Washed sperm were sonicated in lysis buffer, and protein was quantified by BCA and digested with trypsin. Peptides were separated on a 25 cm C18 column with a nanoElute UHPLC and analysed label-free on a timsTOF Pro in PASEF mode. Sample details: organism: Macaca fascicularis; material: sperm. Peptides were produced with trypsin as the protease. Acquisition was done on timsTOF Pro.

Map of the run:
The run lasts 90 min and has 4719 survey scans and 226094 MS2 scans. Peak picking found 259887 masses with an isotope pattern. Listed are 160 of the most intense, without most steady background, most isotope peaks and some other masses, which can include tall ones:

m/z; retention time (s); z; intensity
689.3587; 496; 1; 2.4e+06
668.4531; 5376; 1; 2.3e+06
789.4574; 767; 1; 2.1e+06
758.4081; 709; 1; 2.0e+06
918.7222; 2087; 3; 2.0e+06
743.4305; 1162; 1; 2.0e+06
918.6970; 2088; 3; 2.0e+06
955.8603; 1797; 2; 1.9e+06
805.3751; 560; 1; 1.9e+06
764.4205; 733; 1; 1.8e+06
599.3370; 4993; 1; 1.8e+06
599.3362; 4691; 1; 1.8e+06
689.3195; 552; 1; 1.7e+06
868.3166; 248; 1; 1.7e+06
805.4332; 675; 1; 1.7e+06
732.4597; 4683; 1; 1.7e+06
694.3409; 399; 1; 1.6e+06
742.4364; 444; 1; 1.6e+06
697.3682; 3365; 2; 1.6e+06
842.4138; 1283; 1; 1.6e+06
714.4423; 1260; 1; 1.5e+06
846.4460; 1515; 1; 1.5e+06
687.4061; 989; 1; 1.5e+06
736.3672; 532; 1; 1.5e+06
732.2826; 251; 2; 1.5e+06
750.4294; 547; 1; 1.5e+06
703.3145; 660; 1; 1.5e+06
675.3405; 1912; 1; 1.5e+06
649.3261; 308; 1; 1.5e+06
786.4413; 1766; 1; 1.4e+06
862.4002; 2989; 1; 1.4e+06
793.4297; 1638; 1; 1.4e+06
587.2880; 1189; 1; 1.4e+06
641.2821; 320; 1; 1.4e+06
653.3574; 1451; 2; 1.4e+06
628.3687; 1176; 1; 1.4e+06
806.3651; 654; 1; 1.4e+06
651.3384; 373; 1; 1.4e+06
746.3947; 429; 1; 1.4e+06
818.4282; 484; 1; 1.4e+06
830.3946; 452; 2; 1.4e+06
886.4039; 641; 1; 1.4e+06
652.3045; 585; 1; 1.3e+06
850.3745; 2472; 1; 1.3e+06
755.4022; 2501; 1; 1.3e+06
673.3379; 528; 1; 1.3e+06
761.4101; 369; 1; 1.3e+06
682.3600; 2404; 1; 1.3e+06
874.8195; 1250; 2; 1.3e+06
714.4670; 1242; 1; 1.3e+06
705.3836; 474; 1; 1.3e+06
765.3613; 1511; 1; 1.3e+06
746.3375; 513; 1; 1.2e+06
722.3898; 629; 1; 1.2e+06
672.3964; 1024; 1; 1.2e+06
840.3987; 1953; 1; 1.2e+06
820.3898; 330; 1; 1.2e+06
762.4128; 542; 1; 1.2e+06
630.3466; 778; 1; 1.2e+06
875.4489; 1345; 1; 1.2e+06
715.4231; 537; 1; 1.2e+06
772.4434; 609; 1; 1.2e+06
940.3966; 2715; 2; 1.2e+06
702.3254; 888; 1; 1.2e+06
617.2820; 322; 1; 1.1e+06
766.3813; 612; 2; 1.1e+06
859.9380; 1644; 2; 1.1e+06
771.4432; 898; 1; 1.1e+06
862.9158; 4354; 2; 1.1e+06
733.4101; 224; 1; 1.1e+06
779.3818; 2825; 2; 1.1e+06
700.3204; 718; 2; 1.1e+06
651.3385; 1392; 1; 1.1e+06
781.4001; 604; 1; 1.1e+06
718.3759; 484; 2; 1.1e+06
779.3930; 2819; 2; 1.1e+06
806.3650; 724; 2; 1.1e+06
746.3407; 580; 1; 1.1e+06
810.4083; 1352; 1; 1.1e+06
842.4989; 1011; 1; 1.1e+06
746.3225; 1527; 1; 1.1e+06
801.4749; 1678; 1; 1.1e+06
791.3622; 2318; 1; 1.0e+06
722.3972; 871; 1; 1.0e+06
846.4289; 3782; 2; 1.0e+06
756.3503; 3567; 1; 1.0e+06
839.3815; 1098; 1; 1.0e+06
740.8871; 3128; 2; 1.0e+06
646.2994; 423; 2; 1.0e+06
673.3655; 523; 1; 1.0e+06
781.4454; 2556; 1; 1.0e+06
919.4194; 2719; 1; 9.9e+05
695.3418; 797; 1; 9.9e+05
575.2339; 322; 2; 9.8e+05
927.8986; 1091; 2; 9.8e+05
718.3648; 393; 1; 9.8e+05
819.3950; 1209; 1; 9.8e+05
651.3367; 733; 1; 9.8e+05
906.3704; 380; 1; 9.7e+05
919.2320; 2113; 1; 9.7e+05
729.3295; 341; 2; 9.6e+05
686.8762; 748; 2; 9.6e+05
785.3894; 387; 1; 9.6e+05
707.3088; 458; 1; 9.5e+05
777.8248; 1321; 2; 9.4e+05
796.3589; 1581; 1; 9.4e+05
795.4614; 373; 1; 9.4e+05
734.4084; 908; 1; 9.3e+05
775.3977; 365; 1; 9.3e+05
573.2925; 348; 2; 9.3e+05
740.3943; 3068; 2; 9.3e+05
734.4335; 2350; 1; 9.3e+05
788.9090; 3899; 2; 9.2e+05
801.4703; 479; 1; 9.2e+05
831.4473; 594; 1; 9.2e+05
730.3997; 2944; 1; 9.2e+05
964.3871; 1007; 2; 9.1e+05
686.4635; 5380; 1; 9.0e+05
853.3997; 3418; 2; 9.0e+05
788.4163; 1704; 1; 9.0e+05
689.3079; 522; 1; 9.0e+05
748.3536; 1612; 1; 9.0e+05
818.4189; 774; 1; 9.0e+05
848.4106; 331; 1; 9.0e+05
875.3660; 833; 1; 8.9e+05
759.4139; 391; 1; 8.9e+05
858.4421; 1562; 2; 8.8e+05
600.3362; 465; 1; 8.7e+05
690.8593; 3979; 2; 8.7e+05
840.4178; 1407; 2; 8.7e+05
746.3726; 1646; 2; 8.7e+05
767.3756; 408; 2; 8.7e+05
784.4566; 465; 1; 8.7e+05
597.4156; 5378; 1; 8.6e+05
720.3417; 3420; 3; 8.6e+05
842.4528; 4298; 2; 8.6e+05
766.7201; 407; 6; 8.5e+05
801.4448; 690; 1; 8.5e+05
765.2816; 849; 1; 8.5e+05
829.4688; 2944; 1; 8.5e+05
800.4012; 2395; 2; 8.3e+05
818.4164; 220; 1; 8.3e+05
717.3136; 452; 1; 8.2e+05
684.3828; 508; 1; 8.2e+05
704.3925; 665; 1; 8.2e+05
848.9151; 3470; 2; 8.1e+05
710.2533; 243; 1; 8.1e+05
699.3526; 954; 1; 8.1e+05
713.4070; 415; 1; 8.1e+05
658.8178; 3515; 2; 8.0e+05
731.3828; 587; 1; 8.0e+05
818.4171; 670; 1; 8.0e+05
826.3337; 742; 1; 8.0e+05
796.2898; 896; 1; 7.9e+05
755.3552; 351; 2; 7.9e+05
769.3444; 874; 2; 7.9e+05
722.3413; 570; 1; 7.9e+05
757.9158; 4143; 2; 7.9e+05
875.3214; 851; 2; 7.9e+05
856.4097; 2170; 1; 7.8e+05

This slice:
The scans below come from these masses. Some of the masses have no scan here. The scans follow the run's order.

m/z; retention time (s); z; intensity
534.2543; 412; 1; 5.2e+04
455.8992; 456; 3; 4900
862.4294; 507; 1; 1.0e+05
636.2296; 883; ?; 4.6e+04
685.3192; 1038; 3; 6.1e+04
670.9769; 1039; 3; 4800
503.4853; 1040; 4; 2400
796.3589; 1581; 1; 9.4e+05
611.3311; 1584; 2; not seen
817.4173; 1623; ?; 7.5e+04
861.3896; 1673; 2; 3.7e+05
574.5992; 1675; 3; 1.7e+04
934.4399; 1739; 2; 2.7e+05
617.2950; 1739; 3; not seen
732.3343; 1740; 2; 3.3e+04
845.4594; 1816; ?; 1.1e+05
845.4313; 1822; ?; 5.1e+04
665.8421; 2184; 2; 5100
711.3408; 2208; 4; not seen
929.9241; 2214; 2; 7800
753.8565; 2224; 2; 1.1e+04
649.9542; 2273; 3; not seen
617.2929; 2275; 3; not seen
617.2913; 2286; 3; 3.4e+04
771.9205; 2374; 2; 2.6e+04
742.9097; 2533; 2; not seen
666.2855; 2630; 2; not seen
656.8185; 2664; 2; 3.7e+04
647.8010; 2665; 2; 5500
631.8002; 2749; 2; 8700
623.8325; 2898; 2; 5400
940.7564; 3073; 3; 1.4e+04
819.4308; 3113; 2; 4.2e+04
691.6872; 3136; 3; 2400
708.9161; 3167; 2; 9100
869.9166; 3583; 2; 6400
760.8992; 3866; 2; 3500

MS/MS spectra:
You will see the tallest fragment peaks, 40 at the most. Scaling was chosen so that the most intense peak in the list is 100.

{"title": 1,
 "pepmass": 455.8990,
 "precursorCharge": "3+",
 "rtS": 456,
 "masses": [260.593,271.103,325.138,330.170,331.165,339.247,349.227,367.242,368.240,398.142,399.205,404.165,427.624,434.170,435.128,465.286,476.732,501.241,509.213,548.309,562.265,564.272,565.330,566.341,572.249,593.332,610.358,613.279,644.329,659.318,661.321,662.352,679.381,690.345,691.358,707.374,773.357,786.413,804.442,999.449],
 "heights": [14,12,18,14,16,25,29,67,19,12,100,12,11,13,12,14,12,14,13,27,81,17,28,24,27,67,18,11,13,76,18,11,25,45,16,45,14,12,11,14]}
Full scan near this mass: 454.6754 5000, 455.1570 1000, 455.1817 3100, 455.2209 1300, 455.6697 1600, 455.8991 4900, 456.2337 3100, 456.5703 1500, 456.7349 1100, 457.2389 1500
Interpretation: RPLPENPYHSR, probability 99%
Matched peaks: 339.247 is a3, 349.227 is b3-H2O, 367.242 is b3, 399.205 is y3, 562.265 is y4, 593.332 is b5, 659.318 is y5, 679.381 is a6, 690.345 is b6-NH3, 707.374 is b6, 773.357 is y6, 786.413 is b7-H2O, 999.449 is y8

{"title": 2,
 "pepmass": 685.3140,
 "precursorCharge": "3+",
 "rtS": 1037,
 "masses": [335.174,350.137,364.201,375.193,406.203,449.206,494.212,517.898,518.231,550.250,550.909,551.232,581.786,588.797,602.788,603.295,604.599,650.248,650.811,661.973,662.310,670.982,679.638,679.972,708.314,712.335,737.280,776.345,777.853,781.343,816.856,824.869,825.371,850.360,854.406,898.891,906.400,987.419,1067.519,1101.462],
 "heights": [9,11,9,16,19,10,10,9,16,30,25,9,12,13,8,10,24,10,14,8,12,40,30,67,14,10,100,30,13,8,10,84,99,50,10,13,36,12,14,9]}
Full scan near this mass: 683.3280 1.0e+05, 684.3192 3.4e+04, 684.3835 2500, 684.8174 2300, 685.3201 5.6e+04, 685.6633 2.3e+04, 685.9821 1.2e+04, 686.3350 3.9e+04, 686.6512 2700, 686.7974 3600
Interpretation: AK(+43.01)YPHDVVNHLSC(+57.02)DEAR, probability 80% / (+43.01)-AKYPHDVVNHLSC(+57.02)DEAR, probability 10%
Localization is not certain.
Matched peaks for the leading candidate: 375.193 is y3, 406.203 is b3, 449.206 is PHDV internal, 494.212 is y8(2+), 550.250 is y14(3+), 551.232 is y9(2+), 602.788 is b10(2+), 603.295 is b10(2+) iso1, 604.599 is y15(3+), 650.248 is y5, 650.811 is b11-NH3(2+), 679.638 is precursor-NH3(3+), 679.972 is precursor-NH3(3+) iso1, 737.280 is y6, 776.345 is y13(2+), 824.869 is y14(2+), 825.371 is y14(2+) iso1, 850.360 is y7, 854.406 is b7, 906.400 is y15(2+), 987.419 is y8, 1067.519 is b9, 1101.462 is y9

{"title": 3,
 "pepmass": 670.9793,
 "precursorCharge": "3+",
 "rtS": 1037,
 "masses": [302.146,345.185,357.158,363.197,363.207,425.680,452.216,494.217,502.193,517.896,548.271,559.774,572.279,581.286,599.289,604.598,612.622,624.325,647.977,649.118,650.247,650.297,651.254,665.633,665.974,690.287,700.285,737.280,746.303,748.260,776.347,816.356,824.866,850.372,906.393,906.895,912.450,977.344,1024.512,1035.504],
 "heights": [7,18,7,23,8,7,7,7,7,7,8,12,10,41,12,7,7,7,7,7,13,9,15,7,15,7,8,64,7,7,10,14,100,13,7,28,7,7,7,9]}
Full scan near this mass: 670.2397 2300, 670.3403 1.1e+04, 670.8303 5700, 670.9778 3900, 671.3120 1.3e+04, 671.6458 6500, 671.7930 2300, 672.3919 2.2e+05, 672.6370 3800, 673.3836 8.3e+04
Interpretation: AKYPHDVVNHLSC(+57.02)DEAR, probability 99%
Matched peaks: 345.185 is b3-H2O, 363.207 is b3, 425.680 is y7(2+), 494.217 is y8(2+), 572.279 is b10-H2O(2+), 581.286 is b10(2+), 604.598 is y15(3+), 650.247 is y5, 650.297 is y11(2+), 737.280 is y6, 776.347 is y13(2+), 816.356 is y14-NH3(2+), 824.866 is y14(2+), 850.372 is y7, 906.393 is y15(2+), 1024.512 is b9

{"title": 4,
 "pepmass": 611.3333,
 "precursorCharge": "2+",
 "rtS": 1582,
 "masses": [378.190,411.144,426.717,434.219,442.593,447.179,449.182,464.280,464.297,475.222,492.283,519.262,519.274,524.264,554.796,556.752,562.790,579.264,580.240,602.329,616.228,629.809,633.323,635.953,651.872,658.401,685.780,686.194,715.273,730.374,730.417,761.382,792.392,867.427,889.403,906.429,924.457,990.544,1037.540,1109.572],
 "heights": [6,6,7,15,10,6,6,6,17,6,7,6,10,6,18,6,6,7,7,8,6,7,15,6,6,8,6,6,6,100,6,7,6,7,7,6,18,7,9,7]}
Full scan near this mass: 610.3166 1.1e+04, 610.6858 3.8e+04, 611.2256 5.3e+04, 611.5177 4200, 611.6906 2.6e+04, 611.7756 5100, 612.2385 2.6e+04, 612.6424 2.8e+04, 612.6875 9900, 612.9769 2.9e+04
Interpretation: IALGHPLGGSGSR, probability 99%
Matched peaks: 434.219 is y9(2+), 492.283 is b5, 519.274 is y11(2+), 554.796 is y12(2+), 602.329 is precursor-H2O(2+), 633.323 is y7, 730.374 is y8, 867.427 is y9, 906.429 is y10-H2O, 924.457 is y10, 1037.540 is y11

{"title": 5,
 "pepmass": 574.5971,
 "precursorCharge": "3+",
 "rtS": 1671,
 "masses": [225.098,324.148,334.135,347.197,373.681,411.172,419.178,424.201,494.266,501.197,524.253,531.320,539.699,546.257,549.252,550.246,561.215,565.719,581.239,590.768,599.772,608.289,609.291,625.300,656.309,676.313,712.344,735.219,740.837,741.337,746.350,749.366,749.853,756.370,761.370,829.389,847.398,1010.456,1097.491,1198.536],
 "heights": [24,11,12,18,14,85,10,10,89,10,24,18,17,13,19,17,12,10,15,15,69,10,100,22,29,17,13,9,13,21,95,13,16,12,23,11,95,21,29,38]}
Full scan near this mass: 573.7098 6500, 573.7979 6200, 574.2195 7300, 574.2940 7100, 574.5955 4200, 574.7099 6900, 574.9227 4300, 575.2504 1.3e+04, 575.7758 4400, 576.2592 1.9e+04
Interpretation: SHWLTSYTHDFTGLG, probability 99%
Matched peaks: 225.098 is b2, 324.148 is HW internal, 347.197 is y4, 373.681 is y7(2+), 411.172 is b3, 424.201 is y8(2+), 494.266 is y5, 524.253 is b4, 549.252 is y10(2+), 590.768 is y11-H2O(2+), 599.772 is y11(2+), 609.291 is y6, 625.300 is b5, 656.309 is y12(2+), 712.344 is b6, 746.350 is y7, 749.366 is y13(2+), 829.389 is y8-H2O, 847.398 is y8, 1010.456 is y9, 1097.491 is y10, 1198.536 is y11

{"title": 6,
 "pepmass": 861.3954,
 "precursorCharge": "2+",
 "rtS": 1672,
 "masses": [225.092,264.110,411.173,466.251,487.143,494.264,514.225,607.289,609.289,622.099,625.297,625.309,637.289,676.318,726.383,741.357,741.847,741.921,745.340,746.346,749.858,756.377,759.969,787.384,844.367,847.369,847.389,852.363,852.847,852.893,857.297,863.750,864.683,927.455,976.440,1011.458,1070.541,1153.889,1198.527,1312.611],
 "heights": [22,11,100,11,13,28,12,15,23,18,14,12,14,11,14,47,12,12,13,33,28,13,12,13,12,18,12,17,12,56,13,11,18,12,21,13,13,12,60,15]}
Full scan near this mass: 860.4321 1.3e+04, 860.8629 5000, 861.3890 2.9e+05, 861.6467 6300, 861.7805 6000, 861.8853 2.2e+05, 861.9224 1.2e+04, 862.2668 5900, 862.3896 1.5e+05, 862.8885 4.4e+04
Same neutral mass as scan 5, at another charge and at about the same time. The peaks in common include that scan's b3, b5, y5, y6, y7, y8 and y11.
Interpretation: SHWLTSYTHDFTGLG, probability 99%
Matched peaks: 411.173 is b3, 494.264 is y5, 607.289 is b5-H2O, 609.289 is y6, 625.309 is b5, 746.346 is y7, 847.389 is y8, 852.893 is precursor-NH3(2+), 976.440 is b8, 1198.527 is y11

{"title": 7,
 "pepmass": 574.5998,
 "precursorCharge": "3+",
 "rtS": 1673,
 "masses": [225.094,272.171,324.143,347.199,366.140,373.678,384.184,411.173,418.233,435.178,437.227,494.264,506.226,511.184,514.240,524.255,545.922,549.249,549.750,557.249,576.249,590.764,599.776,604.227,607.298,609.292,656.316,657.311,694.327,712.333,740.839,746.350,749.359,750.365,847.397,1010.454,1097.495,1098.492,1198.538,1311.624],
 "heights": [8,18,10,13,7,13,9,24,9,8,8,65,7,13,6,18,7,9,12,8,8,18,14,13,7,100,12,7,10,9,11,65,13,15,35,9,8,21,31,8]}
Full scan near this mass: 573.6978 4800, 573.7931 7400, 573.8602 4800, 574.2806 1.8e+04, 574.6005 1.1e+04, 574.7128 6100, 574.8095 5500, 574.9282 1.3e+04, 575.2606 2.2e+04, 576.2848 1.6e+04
Same neutral mass as scan 6, at another charge and at about the same time. The peaks in common include that scan's b3, y5, y6, y7, y8 and y11.
Interpretation: SHWLTSYTHDFTGLG, probability 99%
Matched peaks: 225.094 is b2, 347.199 is y4, 373.678 is y7(2+), 411.173 is b3, 437.227 is HWL internal, 494.264 is y5, 524.255 is b4, 549.249 is y10(2+), 549.750 is y10(2+) iso1, 557.249 is b9(2+), 590.764 is y11-H2O(2+), 599.776 is y11(2+), 607.298 is b5-H2O, 609.292 is y6, 656.316 is y12(2+), 694.327 is b6-H2O, 712.333 is b6, 746.350 is y7, 749.359 is y13(2+), 847.397 is y8, 1010.454 is y9, 1097.495 is y10, 1198.538 is y11, 1311.624 is y12

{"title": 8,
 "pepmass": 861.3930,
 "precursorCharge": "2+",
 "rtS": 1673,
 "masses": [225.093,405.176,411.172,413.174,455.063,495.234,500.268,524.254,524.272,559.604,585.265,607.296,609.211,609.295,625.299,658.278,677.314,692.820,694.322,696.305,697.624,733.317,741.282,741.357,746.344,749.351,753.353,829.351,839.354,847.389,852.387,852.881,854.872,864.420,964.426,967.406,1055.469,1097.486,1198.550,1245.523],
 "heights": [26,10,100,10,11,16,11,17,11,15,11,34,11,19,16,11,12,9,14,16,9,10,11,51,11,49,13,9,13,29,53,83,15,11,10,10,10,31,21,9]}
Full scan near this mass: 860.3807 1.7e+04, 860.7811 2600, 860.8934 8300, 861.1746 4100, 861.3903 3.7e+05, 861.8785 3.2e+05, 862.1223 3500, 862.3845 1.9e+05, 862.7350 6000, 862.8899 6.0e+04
Same neutral mass as scan 5, at another charge and at about the same time. Shared peaks include that scan's b4, b5, y6, y7, y8, y10, y11 and y13(2+).
Interpretation: SHWLTSYTHDFTGLG, probability 99%
Matched peaks: 411.172 is b3, 524.254 is b4, 607.296 is b5-H2O, 609.295 is y6, 625.299 is b5, 694.322 is b6-H2O, 746.344 is y7, 749.351 is y13(2+), 847.389 is y8, 852.387 is precursor-H2O(2+), 852.881 is precursor-NH3(2+), 1097.486 is y10, 1198.550 is y11

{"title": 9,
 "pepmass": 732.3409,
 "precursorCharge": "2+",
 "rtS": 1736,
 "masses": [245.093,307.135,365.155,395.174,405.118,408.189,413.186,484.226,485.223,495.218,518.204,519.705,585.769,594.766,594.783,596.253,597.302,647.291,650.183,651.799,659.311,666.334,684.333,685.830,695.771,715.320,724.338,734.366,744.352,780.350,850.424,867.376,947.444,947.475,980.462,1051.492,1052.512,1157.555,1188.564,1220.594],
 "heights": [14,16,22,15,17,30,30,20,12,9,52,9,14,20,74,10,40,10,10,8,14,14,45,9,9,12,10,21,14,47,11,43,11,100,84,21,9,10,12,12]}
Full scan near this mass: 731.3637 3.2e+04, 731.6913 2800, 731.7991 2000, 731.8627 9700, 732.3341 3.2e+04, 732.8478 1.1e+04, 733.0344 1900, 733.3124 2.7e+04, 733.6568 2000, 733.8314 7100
Interpretation: FQHALSPSTSTC(+57.02)K, probability 99%
Matched peaks: 307.135 is y2, 395.174 is b3-H2O, 408.189 is y3, 413.186 is b3, 484.226 is b4, 495.218 is y4, 585.769 is y11-H2O(2+), 594.783 is y11(2+), 597.302 is b5, 659.311 is b12(2+), 666.334 is b6-H2O, 684.333 is b6, 780.350 is y7, 850.424 is b8-H2O, 867.376 is y8, 980.462 is y9, 1051.492 is y10, 1157.555 is b11, 1188.564 is y11

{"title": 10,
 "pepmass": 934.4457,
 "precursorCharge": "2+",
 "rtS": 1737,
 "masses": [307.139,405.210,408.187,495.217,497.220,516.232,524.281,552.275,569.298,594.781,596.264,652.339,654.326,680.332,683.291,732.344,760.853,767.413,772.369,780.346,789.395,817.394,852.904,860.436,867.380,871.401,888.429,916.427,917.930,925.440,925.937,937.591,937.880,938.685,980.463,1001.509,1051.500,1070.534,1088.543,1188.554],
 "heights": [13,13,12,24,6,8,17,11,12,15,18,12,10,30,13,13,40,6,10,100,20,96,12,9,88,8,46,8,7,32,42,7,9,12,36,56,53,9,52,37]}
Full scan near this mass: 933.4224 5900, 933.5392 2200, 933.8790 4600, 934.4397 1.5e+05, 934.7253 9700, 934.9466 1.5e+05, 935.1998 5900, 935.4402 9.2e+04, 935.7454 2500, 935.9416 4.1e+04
Compared with scan 9, the neutral mass is about 404.21 Da heavier. The two peak together, so the shorter may have broken off the longer in the ion source. Shared peaks include scan 9's y3, y4, y7, y8, y9, y10, y11 and y11(2+). Moved by the same mass: scan 9's b3 to 817.394 (b7 here), b4 to 888.429 (b8 here), b5 to 1001.509 (b9 here), b6 to 1088.543 (b10 here).
Interpretation: YALGFQHALSPSTSTC(+57.02)K, probability 99%
Matched peaks: 307.139 is y2, 405.210 is b4, 408.187 is y3, 495.217 is y4, 524.281 is a5, 552.275 is b5, 594.781 is y11(2+), 596.264 is y5, 652.339 is a6, 680.332 is b6, 683.291 is y6, 732.344 is y13(2+), 760.853 is y14(2+), 772.369 is b15-H2O(2+), 780.346 is y7, 789.395 is a7, 817.394 is b7, 852.904 is y16(2+), 860.436 is a8, 867.380 is y8, 871.401 is b8-NH3, 888.429 is b8, 925.440 is precursor-H2O(2+), 925.937 is precursor-NH3(2+), 980.463 is y9, 1001.509 is b9, 1051.500 is y10, 1070.534 is b10-H2O, 1088.543 is b10, 1188.554 is y11

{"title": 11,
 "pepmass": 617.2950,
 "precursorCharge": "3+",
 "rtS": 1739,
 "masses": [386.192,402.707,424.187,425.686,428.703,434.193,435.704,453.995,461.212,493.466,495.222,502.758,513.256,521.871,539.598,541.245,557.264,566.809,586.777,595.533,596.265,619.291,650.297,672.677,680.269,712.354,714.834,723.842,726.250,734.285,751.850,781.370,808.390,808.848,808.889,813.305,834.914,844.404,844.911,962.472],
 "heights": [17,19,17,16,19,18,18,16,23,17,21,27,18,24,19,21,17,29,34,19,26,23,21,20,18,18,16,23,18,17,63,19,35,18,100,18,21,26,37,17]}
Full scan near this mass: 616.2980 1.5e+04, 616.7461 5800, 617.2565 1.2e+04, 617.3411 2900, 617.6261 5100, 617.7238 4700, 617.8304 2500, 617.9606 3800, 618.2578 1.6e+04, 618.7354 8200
Interpretation: YALGFQHALSPS(-18.01)TSTC(+57.02)K, probability 15% / YALGFQHALS(-18.01)PSTSTC(+57.02)K, probability 15%
Localization is not certain.
Matched peaks for the leading candidate: 495.222 is y4, 596.265 is y5, 619.291 is b12-NH3(2+), 714.834 is y13-NH3(2+), 751.850 is y14(2+), 808.390 is y15(2+), 834.914 is y16-H2O(2+)

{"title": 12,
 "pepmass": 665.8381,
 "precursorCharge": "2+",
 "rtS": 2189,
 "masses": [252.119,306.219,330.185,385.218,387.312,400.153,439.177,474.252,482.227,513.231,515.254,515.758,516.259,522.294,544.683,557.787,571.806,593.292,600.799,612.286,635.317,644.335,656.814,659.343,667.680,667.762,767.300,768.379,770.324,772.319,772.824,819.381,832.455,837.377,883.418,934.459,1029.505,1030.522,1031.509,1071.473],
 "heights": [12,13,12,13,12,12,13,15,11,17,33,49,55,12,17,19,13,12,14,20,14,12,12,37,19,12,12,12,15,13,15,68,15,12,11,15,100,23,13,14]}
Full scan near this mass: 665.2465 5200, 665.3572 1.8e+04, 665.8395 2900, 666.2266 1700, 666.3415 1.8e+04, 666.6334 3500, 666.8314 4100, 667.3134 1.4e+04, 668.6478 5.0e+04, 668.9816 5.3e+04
Interpretation: STLPIC(+57.02)HFDLK, probability 99%
Matched peaks: 330.185 is y5(2+), 515.254 is y8(2+), 522.294 is y4, 571.806 is y9(2+), 659.343 is y5, 770.324 is PIC(+57.02)HFD internal, 819.381 is y6, 1029.505 is y8, 1071.473 is b9

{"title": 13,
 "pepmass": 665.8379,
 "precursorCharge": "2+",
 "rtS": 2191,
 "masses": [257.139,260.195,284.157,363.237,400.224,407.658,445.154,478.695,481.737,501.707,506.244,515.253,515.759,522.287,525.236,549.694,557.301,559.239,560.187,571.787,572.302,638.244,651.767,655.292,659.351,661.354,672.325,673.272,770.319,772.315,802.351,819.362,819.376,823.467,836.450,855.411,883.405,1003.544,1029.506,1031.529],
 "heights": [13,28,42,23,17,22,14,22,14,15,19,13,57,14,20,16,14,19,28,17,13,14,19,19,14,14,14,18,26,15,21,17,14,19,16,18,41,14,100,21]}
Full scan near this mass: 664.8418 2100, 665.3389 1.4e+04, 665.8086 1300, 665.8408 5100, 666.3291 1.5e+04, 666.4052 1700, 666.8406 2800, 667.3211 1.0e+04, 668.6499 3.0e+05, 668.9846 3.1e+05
Same precursor as scan 12 and at about the same time. Shared peaks include scan 12's y4, y5, y6, y8 and y8(2+).
Interpretation: STLPIC(+57.02)HFDLK, probability 99%
Matched peaks: 260.195 is y2, 284.157 is b3-H2O, 506.244 is y8-H2O(2+), 515.253 is y8(2+), 522.287 is y4, 560.187 is C(+57.02)HFD internal, 655.292 is PIC(+57.02)HF internal, 659.351 is y5, 672.325 is b6, 770.319 is PIC(+57.02)HFD internal, 802.351 is y6-NH3, 819.376 is y6, 1029.506 is y8

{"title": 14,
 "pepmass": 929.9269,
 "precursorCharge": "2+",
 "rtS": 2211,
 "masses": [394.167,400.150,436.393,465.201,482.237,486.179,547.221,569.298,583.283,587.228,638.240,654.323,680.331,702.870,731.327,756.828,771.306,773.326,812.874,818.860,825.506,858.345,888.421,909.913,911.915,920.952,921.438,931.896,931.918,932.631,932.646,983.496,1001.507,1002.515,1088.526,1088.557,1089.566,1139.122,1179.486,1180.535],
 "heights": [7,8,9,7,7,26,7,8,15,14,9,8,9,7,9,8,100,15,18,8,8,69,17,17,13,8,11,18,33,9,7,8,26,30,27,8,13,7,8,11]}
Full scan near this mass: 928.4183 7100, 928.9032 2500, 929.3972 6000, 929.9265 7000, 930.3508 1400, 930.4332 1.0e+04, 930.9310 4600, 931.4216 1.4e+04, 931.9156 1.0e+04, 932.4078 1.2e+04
Interpretation: YALGFQHALSPSTSTC(+47.98)K, probability 35%
Matched peaks: 486.179 is y4, 587.228 is y5, 680.331 is b6, 771.306 is y7, 812.874 is y15(2+), 858.345 is y8, 888.421 is b8, 983.496 is b9-H2O, 1001.507 is b9, 1002.515 is b9 iso1, 1088.557 is b10

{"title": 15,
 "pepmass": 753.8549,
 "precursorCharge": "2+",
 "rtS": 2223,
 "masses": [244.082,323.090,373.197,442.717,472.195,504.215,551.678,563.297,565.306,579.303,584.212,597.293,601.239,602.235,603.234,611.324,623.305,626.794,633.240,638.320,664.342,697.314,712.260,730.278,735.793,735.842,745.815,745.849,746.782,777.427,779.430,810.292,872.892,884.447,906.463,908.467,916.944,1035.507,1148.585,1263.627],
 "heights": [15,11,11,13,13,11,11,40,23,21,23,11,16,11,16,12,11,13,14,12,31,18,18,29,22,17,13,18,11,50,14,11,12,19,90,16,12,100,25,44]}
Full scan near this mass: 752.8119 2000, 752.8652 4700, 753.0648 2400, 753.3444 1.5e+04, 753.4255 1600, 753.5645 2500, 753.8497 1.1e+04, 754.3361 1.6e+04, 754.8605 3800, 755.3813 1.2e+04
Interpretation: NEDLEEITSTDLK, probability 99%
Matched peaks: 472.195 is b4, 563.297 is y5, 584.212 is b5-NH3, 601.239 is b5, 623.305 is y11-H2O(2+), 664.342 is y6, 712.260 is b6-H2O, 730.278 is b6, 777.427 is y7, 906.463 is y8, 1035.507 is y9, 1148.585 is y10, 1263.627 is y11

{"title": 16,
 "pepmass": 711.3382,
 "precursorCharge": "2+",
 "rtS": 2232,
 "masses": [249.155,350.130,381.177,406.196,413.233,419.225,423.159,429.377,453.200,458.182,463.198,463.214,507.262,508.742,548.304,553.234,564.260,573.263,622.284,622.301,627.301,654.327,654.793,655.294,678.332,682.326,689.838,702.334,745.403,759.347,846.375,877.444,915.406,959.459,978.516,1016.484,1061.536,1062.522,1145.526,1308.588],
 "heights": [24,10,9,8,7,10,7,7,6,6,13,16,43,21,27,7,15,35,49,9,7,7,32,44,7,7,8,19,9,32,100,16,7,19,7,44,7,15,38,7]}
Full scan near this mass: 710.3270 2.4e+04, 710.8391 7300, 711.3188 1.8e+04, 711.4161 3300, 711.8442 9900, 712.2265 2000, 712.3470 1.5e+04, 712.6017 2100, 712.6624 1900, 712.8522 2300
Interpretation: LYEGISHDFQGR, probability 99%
Matched peaks: 249.155 is a2, 350.130 is YEG internal, 406.196 is b3, 463.214 is b4, 507.262 is y4, 508.742 is y9(2+), 564.260 is y10-H2O(2+), 573.263 is y10(2+), 622.301 is y5, 654.793 is y11(2+), 655.294 is y11(2+) iso1, 702.334 is precursor-H2O(2+), 759.347 is y6, 846.375 is y7, 915.406 is b8, 959.459 is y8, 1016.484 is y9, 1145.526 is y10, 1308.588 is y11

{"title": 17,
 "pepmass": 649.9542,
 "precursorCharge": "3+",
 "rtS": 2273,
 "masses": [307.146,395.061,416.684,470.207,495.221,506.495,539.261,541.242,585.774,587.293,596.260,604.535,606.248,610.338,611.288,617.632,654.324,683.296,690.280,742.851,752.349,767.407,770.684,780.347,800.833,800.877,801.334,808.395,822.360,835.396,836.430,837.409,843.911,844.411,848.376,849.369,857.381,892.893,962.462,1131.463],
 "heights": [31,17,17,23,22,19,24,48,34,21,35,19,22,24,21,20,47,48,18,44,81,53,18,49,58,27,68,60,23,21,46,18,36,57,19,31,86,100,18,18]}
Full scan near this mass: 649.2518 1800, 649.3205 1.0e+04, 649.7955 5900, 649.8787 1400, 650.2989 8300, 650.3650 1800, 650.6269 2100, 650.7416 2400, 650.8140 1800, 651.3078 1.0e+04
Against scan 10, this peptide measures about 79.96 Da heavier. Recurring here: that scan's y2, y4, y5, y6 and y7. Moved by the same mass, divided by the ion's charge: that scan's y10 to 1131.463, y14(2+) to 800.833, y16(2+) to 892.893.
Interpretation: YALGFQHALS(+79.97)PSTSTC(+57.02)K, probability 95%
Matched peaks: 307.146 is y2, 470.207 is GFQH internal, 495.221 is y4, 585.774 is y11-H3PO4(2+), 596.260 is y5, 683.296 is y6, 690.280 is y12-NH3(2+), 780.347 is y7, 800.833 is y14(2+), 801.334 is y14(2+) iso1, 808.395 is y15-H3PO4(2+), 843.911 is y16-H3PO4(2+), 844.411 is y16-H3PO4(2+) iso1, 848.376 is y15-H2O(2+), 849.369 is y8-H3PO4, 857.381 is y15(2+), 892.893 is y16(2+), 962.462 is y9-H3PO4, 1131.463 is y10

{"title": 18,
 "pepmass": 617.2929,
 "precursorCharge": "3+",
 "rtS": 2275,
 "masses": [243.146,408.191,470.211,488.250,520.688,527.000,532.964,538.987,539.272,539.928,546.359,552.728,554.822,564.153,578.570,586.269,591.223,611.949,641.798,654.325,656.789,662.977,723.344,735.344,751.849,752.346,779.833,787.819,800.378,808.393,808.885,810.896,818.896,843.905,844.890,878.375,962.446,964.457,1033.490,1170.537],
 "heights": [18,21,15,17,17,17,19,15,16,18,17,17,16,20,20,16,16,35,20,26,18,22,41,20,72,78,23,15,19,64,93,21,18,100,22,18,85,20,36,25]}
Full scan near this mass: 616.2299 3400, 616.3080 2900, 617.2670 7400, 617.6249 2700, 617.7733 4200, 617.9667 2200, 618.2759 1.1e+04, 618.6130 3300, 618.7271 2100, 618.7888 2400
Interpretation: YALGFQHALSPST(-18.01)STC(+57.02)K, probability 25% / YALGFQHALSPSTS(-18.01)TC(+57.02)K, probability 20% / YALGFQHALSPS(-18.01)TSTC(+57.02)K, probability 20% / YALGFQHALS(-18.01)PSTSTC(+57.02)K, probability 15%
Localization is not certain.
Matched peaks for the leading candidate: 408.191 is y3, 470.211 is GFQH internal, 723.344 is y13(2+), 751.849 is y14(2+), 752.346 is y14(2+) iso1, 800.378 is b7-NH3, 808.393 is y15(2+), 843.905 is y16(2+), 962.446 is y9, 1033.490 is y10, 1170.537 is y11

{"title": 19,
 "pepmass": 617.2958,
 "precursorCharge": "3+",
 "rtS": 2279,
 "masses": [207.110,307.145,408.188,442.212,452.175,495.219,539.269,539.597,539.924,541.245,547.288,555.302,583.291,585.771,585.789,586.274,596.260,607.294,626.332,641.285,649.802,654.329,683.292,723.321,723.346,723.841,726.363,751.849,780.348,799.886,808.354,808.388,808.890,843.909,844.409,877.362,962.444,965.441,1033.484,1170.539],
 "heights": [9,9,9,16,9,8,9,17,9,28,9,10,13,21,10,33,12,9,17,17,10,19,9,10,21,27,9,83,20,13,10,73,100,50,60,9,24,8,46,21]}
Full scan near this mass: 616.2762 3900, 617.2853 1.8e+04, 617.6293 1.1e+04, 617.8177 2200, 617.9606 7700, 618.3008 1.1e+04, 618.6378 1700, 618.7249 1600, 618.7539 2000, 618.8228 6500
Against scan 10, this peptide measures about 18.01 Da lighter. Shared peaks include that scan's y2, y3, y4, y5, y6 and y7. Moved by the same mass, divided by the ion's charge: scan 10's y9 to 962.444, y10 to 1033.484, y11 to 1170.539, y11(2+) to 585.789, y13(2+) to 723.346.
Interpretation: YALGFQHALS(-18.01)PSTSTC(+57.02)K, probability 85%
Matched peaks: 207.110 is a2, 307.145 is y2, 408.188 is y3, 495.219 is y4, 585.789 is y11(2+), 596.260 is y5, 641.285 is y12-NH3(2+), 649.802 is y12(2+), 683.292 is y6, 723.346 is y13(2+), 723.841 is y13(2+) iso1, 751.849 is y14(2+), 780.348 is y7, 799.886 is y15-NH3(2+), 808.388 is y15(2+), 808.890 is y15(2+) iso1, 843.909 is y16(2+), 844.409 is y16(2+) iso1, 962.444 is y9, 1033.484 is y10, 1170.539 is y11

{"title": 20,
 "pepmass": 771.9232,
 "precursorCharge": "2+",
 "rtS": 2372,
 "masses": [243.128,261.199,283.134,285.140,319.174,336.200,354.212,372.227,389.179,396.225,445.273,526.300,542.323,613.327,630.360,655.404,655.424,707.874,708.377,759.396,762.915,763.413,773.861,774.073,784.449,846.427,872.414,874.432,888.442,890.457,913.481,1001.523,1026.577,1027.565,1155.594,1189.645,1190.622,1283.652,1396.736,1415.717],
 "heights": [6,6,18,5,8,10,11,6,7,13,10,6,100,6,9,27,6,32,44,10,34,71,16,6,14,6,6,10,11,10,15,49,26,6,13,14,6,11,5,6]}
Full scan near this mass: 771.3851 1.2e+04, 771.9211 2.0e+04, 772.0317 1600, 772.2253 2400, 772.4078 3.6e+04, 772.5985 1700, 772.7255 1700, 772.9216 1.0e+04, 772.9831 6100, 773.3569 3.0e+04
Interpretation: KPQYLEELPGQLK, probability 99%
Matched peaks: 336.200 is b3-H2O, 354.212 is b3, 389.179 is PQY internal, 445.273 is y4, 542.323 is y5, 613.327 is b5-NH3, 630.360 is b5, 655.404 is y6, 707.874 is y12(2+), 708.377 is y12(2+) iso1, 759.396 is b6, 762.915 is precursor-H2O(2+), 763.413 is precursor-NH3(2+), 784.449 is y7, 888.442 is b7, 913.481 is y8, 1001.523 is b8, 1026.577 is y9, 1155.594 is b10, 1189.645 is y10, 1283.652 is b11, 1396.736 is b12

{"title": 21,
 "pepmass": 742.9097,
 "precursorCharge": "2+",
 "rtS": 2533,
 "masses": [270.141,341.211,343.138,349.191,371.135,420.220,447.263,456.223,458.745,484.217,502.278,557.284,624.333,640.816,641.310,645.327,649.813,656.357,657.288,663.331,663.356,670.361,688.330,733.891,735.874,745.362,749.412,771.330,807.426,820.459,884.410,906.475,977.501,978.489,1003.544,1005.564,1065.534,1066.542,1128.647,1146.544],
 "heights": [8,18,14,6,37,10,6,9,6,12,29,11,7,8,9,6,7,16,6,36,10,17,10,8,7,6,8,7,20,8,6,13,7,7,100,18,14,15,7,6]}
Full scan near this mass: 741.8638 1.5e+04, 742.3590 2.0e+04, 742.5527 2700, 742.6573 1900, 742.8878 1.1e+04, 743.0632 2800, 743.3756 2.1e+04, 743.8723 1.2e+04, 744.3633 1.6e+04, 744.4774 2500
Interpretation: GAEVYHNLKNVIK, probability 55%
Matched peaks: 657.288 is b6, 670.361 is y11-NH3(2+), 771.330 is b7, 884.410 is b8, 1128.647 is y9

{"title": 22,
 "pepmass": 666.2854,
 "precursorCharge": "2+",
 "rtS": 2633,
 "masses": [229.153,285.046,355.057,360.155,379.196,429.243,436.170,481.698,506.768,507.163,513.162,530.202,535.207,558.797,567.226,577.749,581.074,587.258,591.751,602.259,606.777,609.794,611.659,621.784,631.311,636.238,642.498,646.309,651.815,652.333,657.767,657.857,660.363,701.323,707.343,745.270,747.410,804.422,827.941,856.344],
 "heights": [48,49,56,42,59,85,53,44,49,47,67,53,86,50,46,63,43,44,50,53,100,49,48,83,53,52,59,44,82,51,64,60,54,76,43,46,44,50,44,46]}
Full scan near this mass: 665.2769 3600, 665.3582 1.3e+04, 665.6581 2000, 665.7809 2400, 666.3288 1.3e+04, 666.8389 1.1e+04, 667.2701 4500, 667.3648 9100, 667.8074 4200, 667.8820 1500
Interpretation: unidentified

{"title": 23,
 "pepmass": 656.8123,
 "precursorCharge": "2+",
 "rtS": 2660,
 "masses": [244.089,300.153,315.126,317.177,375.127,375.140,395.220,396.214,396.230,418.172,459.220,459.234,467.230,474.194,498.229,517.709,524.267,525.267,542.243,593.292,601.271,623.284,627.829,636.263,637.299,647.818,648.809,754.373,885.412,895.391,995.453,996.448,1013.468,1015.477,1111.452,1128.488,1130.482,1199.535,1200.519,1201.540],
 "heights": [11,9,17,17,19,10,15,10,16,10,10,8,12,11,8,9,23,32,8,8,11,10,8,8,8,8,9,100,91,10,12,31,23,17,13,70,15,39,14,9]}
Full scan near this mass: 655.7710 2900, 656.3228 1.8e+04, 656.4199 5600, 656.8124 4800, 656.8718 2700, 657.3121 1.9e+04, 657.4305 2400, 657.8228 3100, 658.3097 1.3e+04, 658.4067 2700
Interpretation: LADQMVMEFTK, probability 99%
Matched peaks: 244.089 is DQ internal, 300.153 is b3, 315.126 is ADQ internal, 375.127 is DQM internal, 474.194 is DQMV internal, 498.229 is y8-H2O(2+), 524.267 is y4, 637.299 is y5-H2O, 754.373 is y6, 885.412 is y7, 995.453 is y8-H2O, 996.448 is y8-NH3, 1013.468 is y8, 1128.488 is y9, 1199.535 is y10

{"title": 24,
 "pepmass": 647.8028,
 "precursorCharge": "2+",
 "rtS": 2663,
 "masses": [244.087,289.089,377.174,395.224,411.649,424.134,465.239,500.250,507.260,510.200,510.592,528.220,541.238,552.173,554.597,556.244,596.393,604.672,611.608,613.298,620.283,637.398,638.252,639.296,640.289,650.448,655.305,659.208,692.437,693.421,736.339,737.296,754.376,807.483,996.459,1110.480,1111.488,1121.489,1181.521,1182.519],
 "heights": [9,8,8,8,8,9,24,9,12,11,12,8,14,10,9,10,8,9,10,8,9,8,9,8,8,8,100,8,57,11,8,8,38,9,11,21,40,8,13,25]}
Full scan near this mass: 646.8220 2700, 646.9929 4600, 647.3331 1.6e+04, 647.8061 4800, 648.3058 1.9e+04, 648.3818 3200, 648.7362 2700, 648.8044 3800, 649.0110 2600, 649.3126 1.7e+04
Against scan 23, this peptide measures about 18.02 Da lighter. Shared peaks include scan 23's y6. Shifted by that mass: scan 23's y9 to 1110.480, y10 to 1181.521.
Interpretation: LAD(-18.01)QMVMEFTK, probability 85%
Matched peaks: 395.224 is y3, 541.238 is b5, 639.296 is precursor-NH3(2+), 655.305 is y5, 754.376 is y6, 1110.480 is y9, 1181.521 is y10

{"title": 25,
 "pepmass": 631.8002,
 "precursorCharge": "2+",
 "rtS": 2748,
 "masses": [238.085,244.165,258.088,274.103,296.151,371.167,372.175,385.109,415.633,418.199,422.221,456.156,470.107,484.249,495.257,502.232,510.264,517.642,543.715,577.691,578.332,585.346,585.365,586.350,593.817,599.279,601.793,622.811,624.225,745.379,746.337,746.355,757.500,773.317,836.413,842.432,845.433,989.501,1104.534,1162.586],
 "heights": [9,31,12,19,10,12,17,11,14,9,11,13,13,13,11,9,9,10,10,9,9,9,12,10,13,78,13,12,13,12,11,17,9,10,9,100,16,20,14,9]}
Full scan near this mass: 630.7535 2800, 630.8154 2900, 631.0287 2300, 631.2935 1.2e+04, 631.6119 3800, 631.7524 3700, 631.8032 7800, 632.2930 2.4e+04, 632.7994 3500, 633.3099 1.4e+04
Interpretation: SADFPC(+57.02)LLDPK, probability 99%
Matched peaks: 244.165 is y2, 274.103 is b3, 495.257 is y8(2+), 502.232 is C(+57.02)LLD internal, 585.365 is y5, 599.279 is PC(+57.02)LLD internal, 622.811 is precursor-H2O(2+), 745.379 is y6, 773.317 is b7-H2O, 842.432 is y7, 989.501 is y8, 1104.534 is y9

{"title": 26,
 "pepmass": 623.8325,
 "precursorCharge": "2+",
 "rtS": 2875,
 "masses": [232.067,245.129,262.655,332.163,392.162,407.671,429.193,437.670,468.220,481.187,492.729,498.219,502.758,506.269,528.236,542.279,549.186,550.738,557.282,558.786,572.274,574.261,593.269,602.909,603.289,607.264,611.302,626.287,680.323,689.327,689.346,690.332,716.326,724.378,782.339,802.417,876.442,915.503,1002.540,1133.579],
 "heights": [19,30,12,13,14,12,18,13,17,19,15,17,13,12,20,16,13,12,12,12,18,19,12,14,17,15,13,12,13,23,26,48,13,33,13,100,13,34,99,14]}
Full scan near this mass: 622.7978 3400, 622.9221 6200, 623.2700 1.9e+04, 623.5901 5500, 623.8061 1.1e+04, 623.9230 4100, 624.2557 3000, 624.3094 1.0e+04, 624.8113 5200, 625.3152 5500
Interpretation: IMSILDEAINK, probability 99%
Matched peaks: 245.129 is b2, 332.163 is b3, 429.193 is LDEA internal, 557.282 is y5-NH3, 558.786 is y10-NH3(2+), 689.346 is y6, 802.417 is b7, 915.503 is y8, 1002.540 is y9, 1133.579 is y10

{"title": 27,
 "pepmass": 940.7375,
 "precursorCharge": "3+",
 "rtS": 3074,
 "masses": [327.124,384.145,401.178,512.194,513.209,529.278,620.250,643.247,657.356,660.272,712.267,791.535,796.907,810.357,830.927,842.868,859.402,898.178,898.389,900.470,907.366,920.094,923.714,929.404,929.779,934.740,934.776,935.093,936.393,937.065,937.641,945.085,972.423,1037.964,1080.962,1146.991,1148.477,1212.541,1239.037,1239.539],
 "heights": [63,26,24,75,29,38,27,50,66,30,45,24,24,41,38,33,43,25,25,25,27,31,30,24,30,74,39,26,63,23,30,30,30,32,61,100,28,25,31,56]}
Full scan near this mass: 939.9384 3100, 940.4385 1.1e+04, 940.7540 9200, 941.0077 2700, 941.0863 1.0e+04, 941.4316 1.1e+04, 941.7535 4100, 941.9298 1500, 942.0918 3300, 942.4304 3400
Interpretation: QSQGQMSFLEAQHFPTSSSSFSMDR, probability 60%
Matched peaks: 327.124 is b3-NH3, 384.145 is b4-NH3, 401.178 is b4, 643.247 is b6-NH3, 660.272 is b6, 810.357 is b14(2+), 842.868 is y15(2+), 898.389 is y16-H2O(2+), 934.740 is precursor-H2O(3+), 1239.037 is y22(2+), 1239.539 is y22(2+) iso1

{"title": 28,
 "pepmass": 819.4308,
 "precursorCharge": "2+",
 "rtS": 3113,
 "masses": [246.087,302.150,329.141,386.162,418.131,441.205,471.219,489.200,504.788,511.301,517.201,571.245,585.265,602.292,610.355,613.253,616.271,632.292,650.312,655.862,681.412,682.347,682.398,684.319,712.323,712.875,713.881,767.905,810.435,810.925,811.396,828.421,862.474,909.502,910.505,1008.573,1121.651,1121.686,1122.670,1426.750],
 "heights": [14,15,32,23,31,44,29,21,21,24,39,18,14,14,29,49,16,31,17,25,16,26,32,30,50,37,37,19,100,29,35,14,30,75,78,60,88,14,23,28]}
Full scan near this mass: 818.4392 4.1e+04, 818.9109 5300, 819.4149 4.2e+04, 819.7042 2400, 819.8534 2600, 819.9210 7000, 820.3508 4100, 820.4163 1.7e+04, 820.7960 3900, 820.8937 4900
Interpretation: NVDGMLVVEAVHNLK, probability 99%
Matched peaks: 302.150 is GML internal, 329.141 is b3, 386.162 is b4, 504.788 is y9(2+), 517.201 is b5, 610.355 is y5, 613.253 is b6-NH3, 712.323 is b7-NH3, 712.875 is y13(2+), 810.435 is y7, 810.925 is precursor-NH3(2+), 811.396 is b8-NH3, 828.421 is b8, 909.502 is y8, 910.505 is y8 iso1, 1008.573 is y9, 1121.651 is y10

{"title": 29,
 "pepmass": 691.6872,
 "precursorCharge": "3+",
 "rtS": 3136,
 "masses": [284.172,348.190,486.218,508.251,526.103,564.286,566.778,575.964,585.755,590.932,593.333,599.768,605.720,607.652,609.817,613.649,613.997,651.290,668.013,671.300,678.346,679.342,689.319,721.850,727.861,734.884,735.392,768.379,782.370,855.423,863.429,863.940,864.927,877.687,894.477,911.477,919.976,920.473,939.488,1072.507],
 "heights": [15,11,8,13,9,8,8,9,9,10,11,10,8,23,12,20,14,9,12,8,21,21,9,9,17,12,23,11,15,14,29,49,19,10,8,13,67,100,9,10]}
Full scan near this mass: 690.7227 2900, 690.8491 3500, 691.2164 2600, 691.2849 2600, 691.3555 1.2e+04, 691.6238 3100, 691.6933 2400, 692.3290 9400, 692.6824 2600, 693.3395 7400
Interpretation: AYLEQLHGQHEAWLLHK, probability 70% / AYLEQLHGQHEAWLIHK, probability 30%
Mass alone cannot separate the I and L versions.
Matched peaks for the leading candidate: 284.172 is y2, 348.190 is b3, 575.964 is y14(3+), 609.817 is y10(2+), 678.346 is y11(2+), 689.319 is b12(2+), 734.884 is y12(2+), 782.370 is b13(2+), 855.423 is b7, 863.429 is y14(2+), 911.477 is y15-NH3(2+), 919.976 is y15(2+), 920.473 is y15(2+) iso1

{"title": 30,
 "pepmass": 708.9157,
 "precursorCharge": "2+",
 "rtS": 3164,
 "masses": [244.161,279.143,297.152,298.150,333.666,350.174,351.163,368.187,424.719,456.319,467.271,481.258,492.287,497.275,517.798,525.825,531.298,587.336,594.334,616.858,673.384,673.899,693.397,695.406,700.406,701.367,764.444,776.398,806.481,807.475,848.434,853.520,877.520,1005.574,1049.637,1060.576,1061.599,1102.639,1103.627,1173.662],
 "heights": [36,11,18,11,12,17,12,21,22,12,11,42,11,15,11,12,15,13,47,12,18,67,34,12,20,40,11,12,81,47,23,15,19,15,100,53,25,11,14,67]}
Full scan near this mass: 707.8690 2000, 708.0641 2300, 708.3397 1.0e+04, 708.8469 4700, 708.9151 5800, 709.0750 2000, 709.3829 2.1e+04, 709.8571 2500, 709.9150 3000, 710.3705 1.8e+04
Interpretation: APQAPVHFLVIPK, probability 99%
Matched peaks: 244.161 is y2, 279.143 is b3-H2O, 297.152 is b3, 350.174 is b4-H2O, 351.163 is b4-NH3, 368.187 is b4, 424.719 is b8(2+), 456.319 is y4, 481.258 is b9(2+), 587.336 is b11(2+), 594.334 is PVHFL internal, 673.384 is y12(2+), 693.397 is PVHFLV internal, 700.406 is precursor-NH3(2+), 701.367 is b7, 848.434 is b8, 853.520 is y7, 1049.637 is y9, 1060.576 is b10, 1103.627 is y10-NH3, 1173.662 is b11

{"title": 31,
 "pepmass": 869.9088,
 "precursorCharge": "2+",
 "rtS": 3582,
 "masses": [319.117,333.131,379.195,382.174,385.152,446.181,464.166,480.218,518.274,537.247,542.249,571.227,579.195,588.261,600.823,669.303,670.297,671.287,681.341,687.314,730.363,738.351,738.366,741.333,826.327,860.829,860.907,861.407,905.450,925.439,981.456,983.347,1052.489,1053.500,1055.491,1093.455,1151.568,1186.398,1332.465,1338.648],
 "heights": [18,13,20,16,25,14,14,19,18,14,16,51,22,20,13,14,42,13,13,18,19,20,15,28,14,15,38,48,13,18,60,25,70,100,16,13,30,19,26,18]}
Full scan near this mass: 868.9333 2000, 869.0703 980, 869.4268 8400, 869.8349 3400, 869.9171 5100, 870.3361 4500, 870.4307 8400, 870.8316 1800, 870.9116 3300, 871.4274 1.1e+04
Interpretation: QIC(+57.02)WVAGWGYIEEK, probability 90%
Matched peaks: 385.152 is b3-NH3, 446.181 is C(+57.02)WV internal, 518.274 is y4, 571.227 is b4-NH3, 588.261 is b4, 669.303 is b5-H2O, 670.297 is b5-NH3, 681.341 is y5, 687.314 is b5, 738.366 is y6, 741.333 is b6-NH3, 860.907 is precursor-H2O(2+), 861.407 is precursor-NH3(2+), 981.456 is y8, 1052.489 is y9, 1151.568 is y10

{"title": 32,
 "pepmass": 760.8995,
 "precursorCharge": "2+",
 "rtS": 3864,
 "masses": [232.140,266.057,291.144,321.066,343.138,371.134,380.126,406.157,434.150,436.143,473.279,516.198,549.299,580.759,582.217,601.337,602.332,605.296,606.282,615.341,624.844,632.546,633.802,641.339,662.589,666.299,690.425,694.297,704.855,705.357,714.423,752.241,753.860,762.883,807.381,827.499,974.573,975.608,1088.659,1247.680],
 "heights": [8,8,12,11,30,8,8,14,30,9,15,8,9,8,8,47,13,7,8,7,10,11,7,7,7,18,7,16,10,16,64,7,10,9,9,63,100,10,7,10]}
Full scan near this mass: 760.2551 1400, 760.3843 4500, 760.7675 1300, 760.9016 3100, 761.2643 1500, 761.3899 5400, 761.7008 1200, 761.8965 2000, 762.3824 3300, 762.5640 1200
Interpretation: LC(+57.02)C(+57.02)IFLLQQIGR, probability 99%
Matched peaks: 232.140 is y2, 321.066 is C(+57.02)C(+57.02) internal, 406.157 is a3, 434.150 is b3, 473.279 is y4, 601.337 is y5, 694.297 is b5, 714.423 is y6, 807.381 is b6, 827.499 is y7, 974.573 is y8, 1247.680 is y10

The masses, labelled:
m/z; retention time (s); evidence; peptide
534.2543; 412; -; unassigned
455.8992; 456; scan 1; RPLPENPYHSR
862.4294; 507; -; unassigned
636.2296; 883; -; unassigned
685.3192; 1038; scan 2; AK(+43.01)YPHDVVNHLSC(+57.02)DEAR (site uncertain)
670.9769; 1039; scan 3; AKYPHDVVNHLSC(+57.02)DEAR
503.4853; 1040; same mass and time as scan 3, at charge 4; AKYPHDVVNHLSC(+57.02)DEAR
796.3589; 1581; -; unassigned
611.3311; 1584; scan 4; IALGHPLGGSGSR
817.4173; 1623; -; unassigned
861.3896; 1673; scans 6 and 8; SHWLTSYTHDFTGLG
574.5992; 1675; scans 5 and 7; SHWLTSYTHDFTGLG
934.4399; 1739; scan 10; YALGFQHALSPSTSTC(+57.02)K
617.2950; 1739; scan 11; YALGFQHALSPS(-18.01)TSTC(+57.02)K (only a guess)
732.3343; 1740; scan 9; FQHALSPSTSTC(+57.02)K
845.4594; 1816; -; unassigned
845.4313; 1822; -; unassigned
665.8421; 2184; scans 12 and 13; STLPIC(+57.02)HFDLK
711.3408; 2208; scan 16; LYEGISHDFQGR
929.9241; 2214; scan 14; YALGFQHALSPSTSTC(+47.98)K (only a guess)
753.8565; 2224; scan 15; NEDLEEITSTDLK
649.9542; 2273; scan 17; YALGFQHALS(+79.97)PSTSTC(+57.02)K
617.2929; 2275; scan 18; YALGFQHALSPST(-18.01)STC(+57.02)K (site uncertain)
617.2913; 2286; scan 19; YALGFQHALS(-18.01)PSTSTC(+57.02)K
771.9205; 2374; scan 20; KPQYLEELPGQLK
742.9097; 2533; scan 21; GAEVYHNLKNVIK (uncertain)
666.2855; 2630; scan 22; unassigned
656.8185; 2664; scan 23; LADQMVMEFTK
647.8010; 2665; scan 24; LAD(-18.01)QMVMEFTK
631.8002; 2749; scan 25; SADFPC(+57.02)LLDPK
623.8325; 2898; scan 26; IMSILDEAINK
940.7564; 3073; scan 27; QSQGQMSFLEAQHFPTSSSSFSMDR (uncertain)
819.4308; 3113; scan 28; NVDGMLVVEAVHNLK
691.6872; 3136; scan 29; AYLEQLHGQHEAWLLHK (I or L uncertain)
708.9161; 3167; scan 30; APQAPVHFLVIPK
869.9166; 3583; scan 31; QIC(+57.02)WVAGWGYIEEK
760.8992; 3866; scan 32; LC(+57.02)C(+57.02)IFLLQQIGR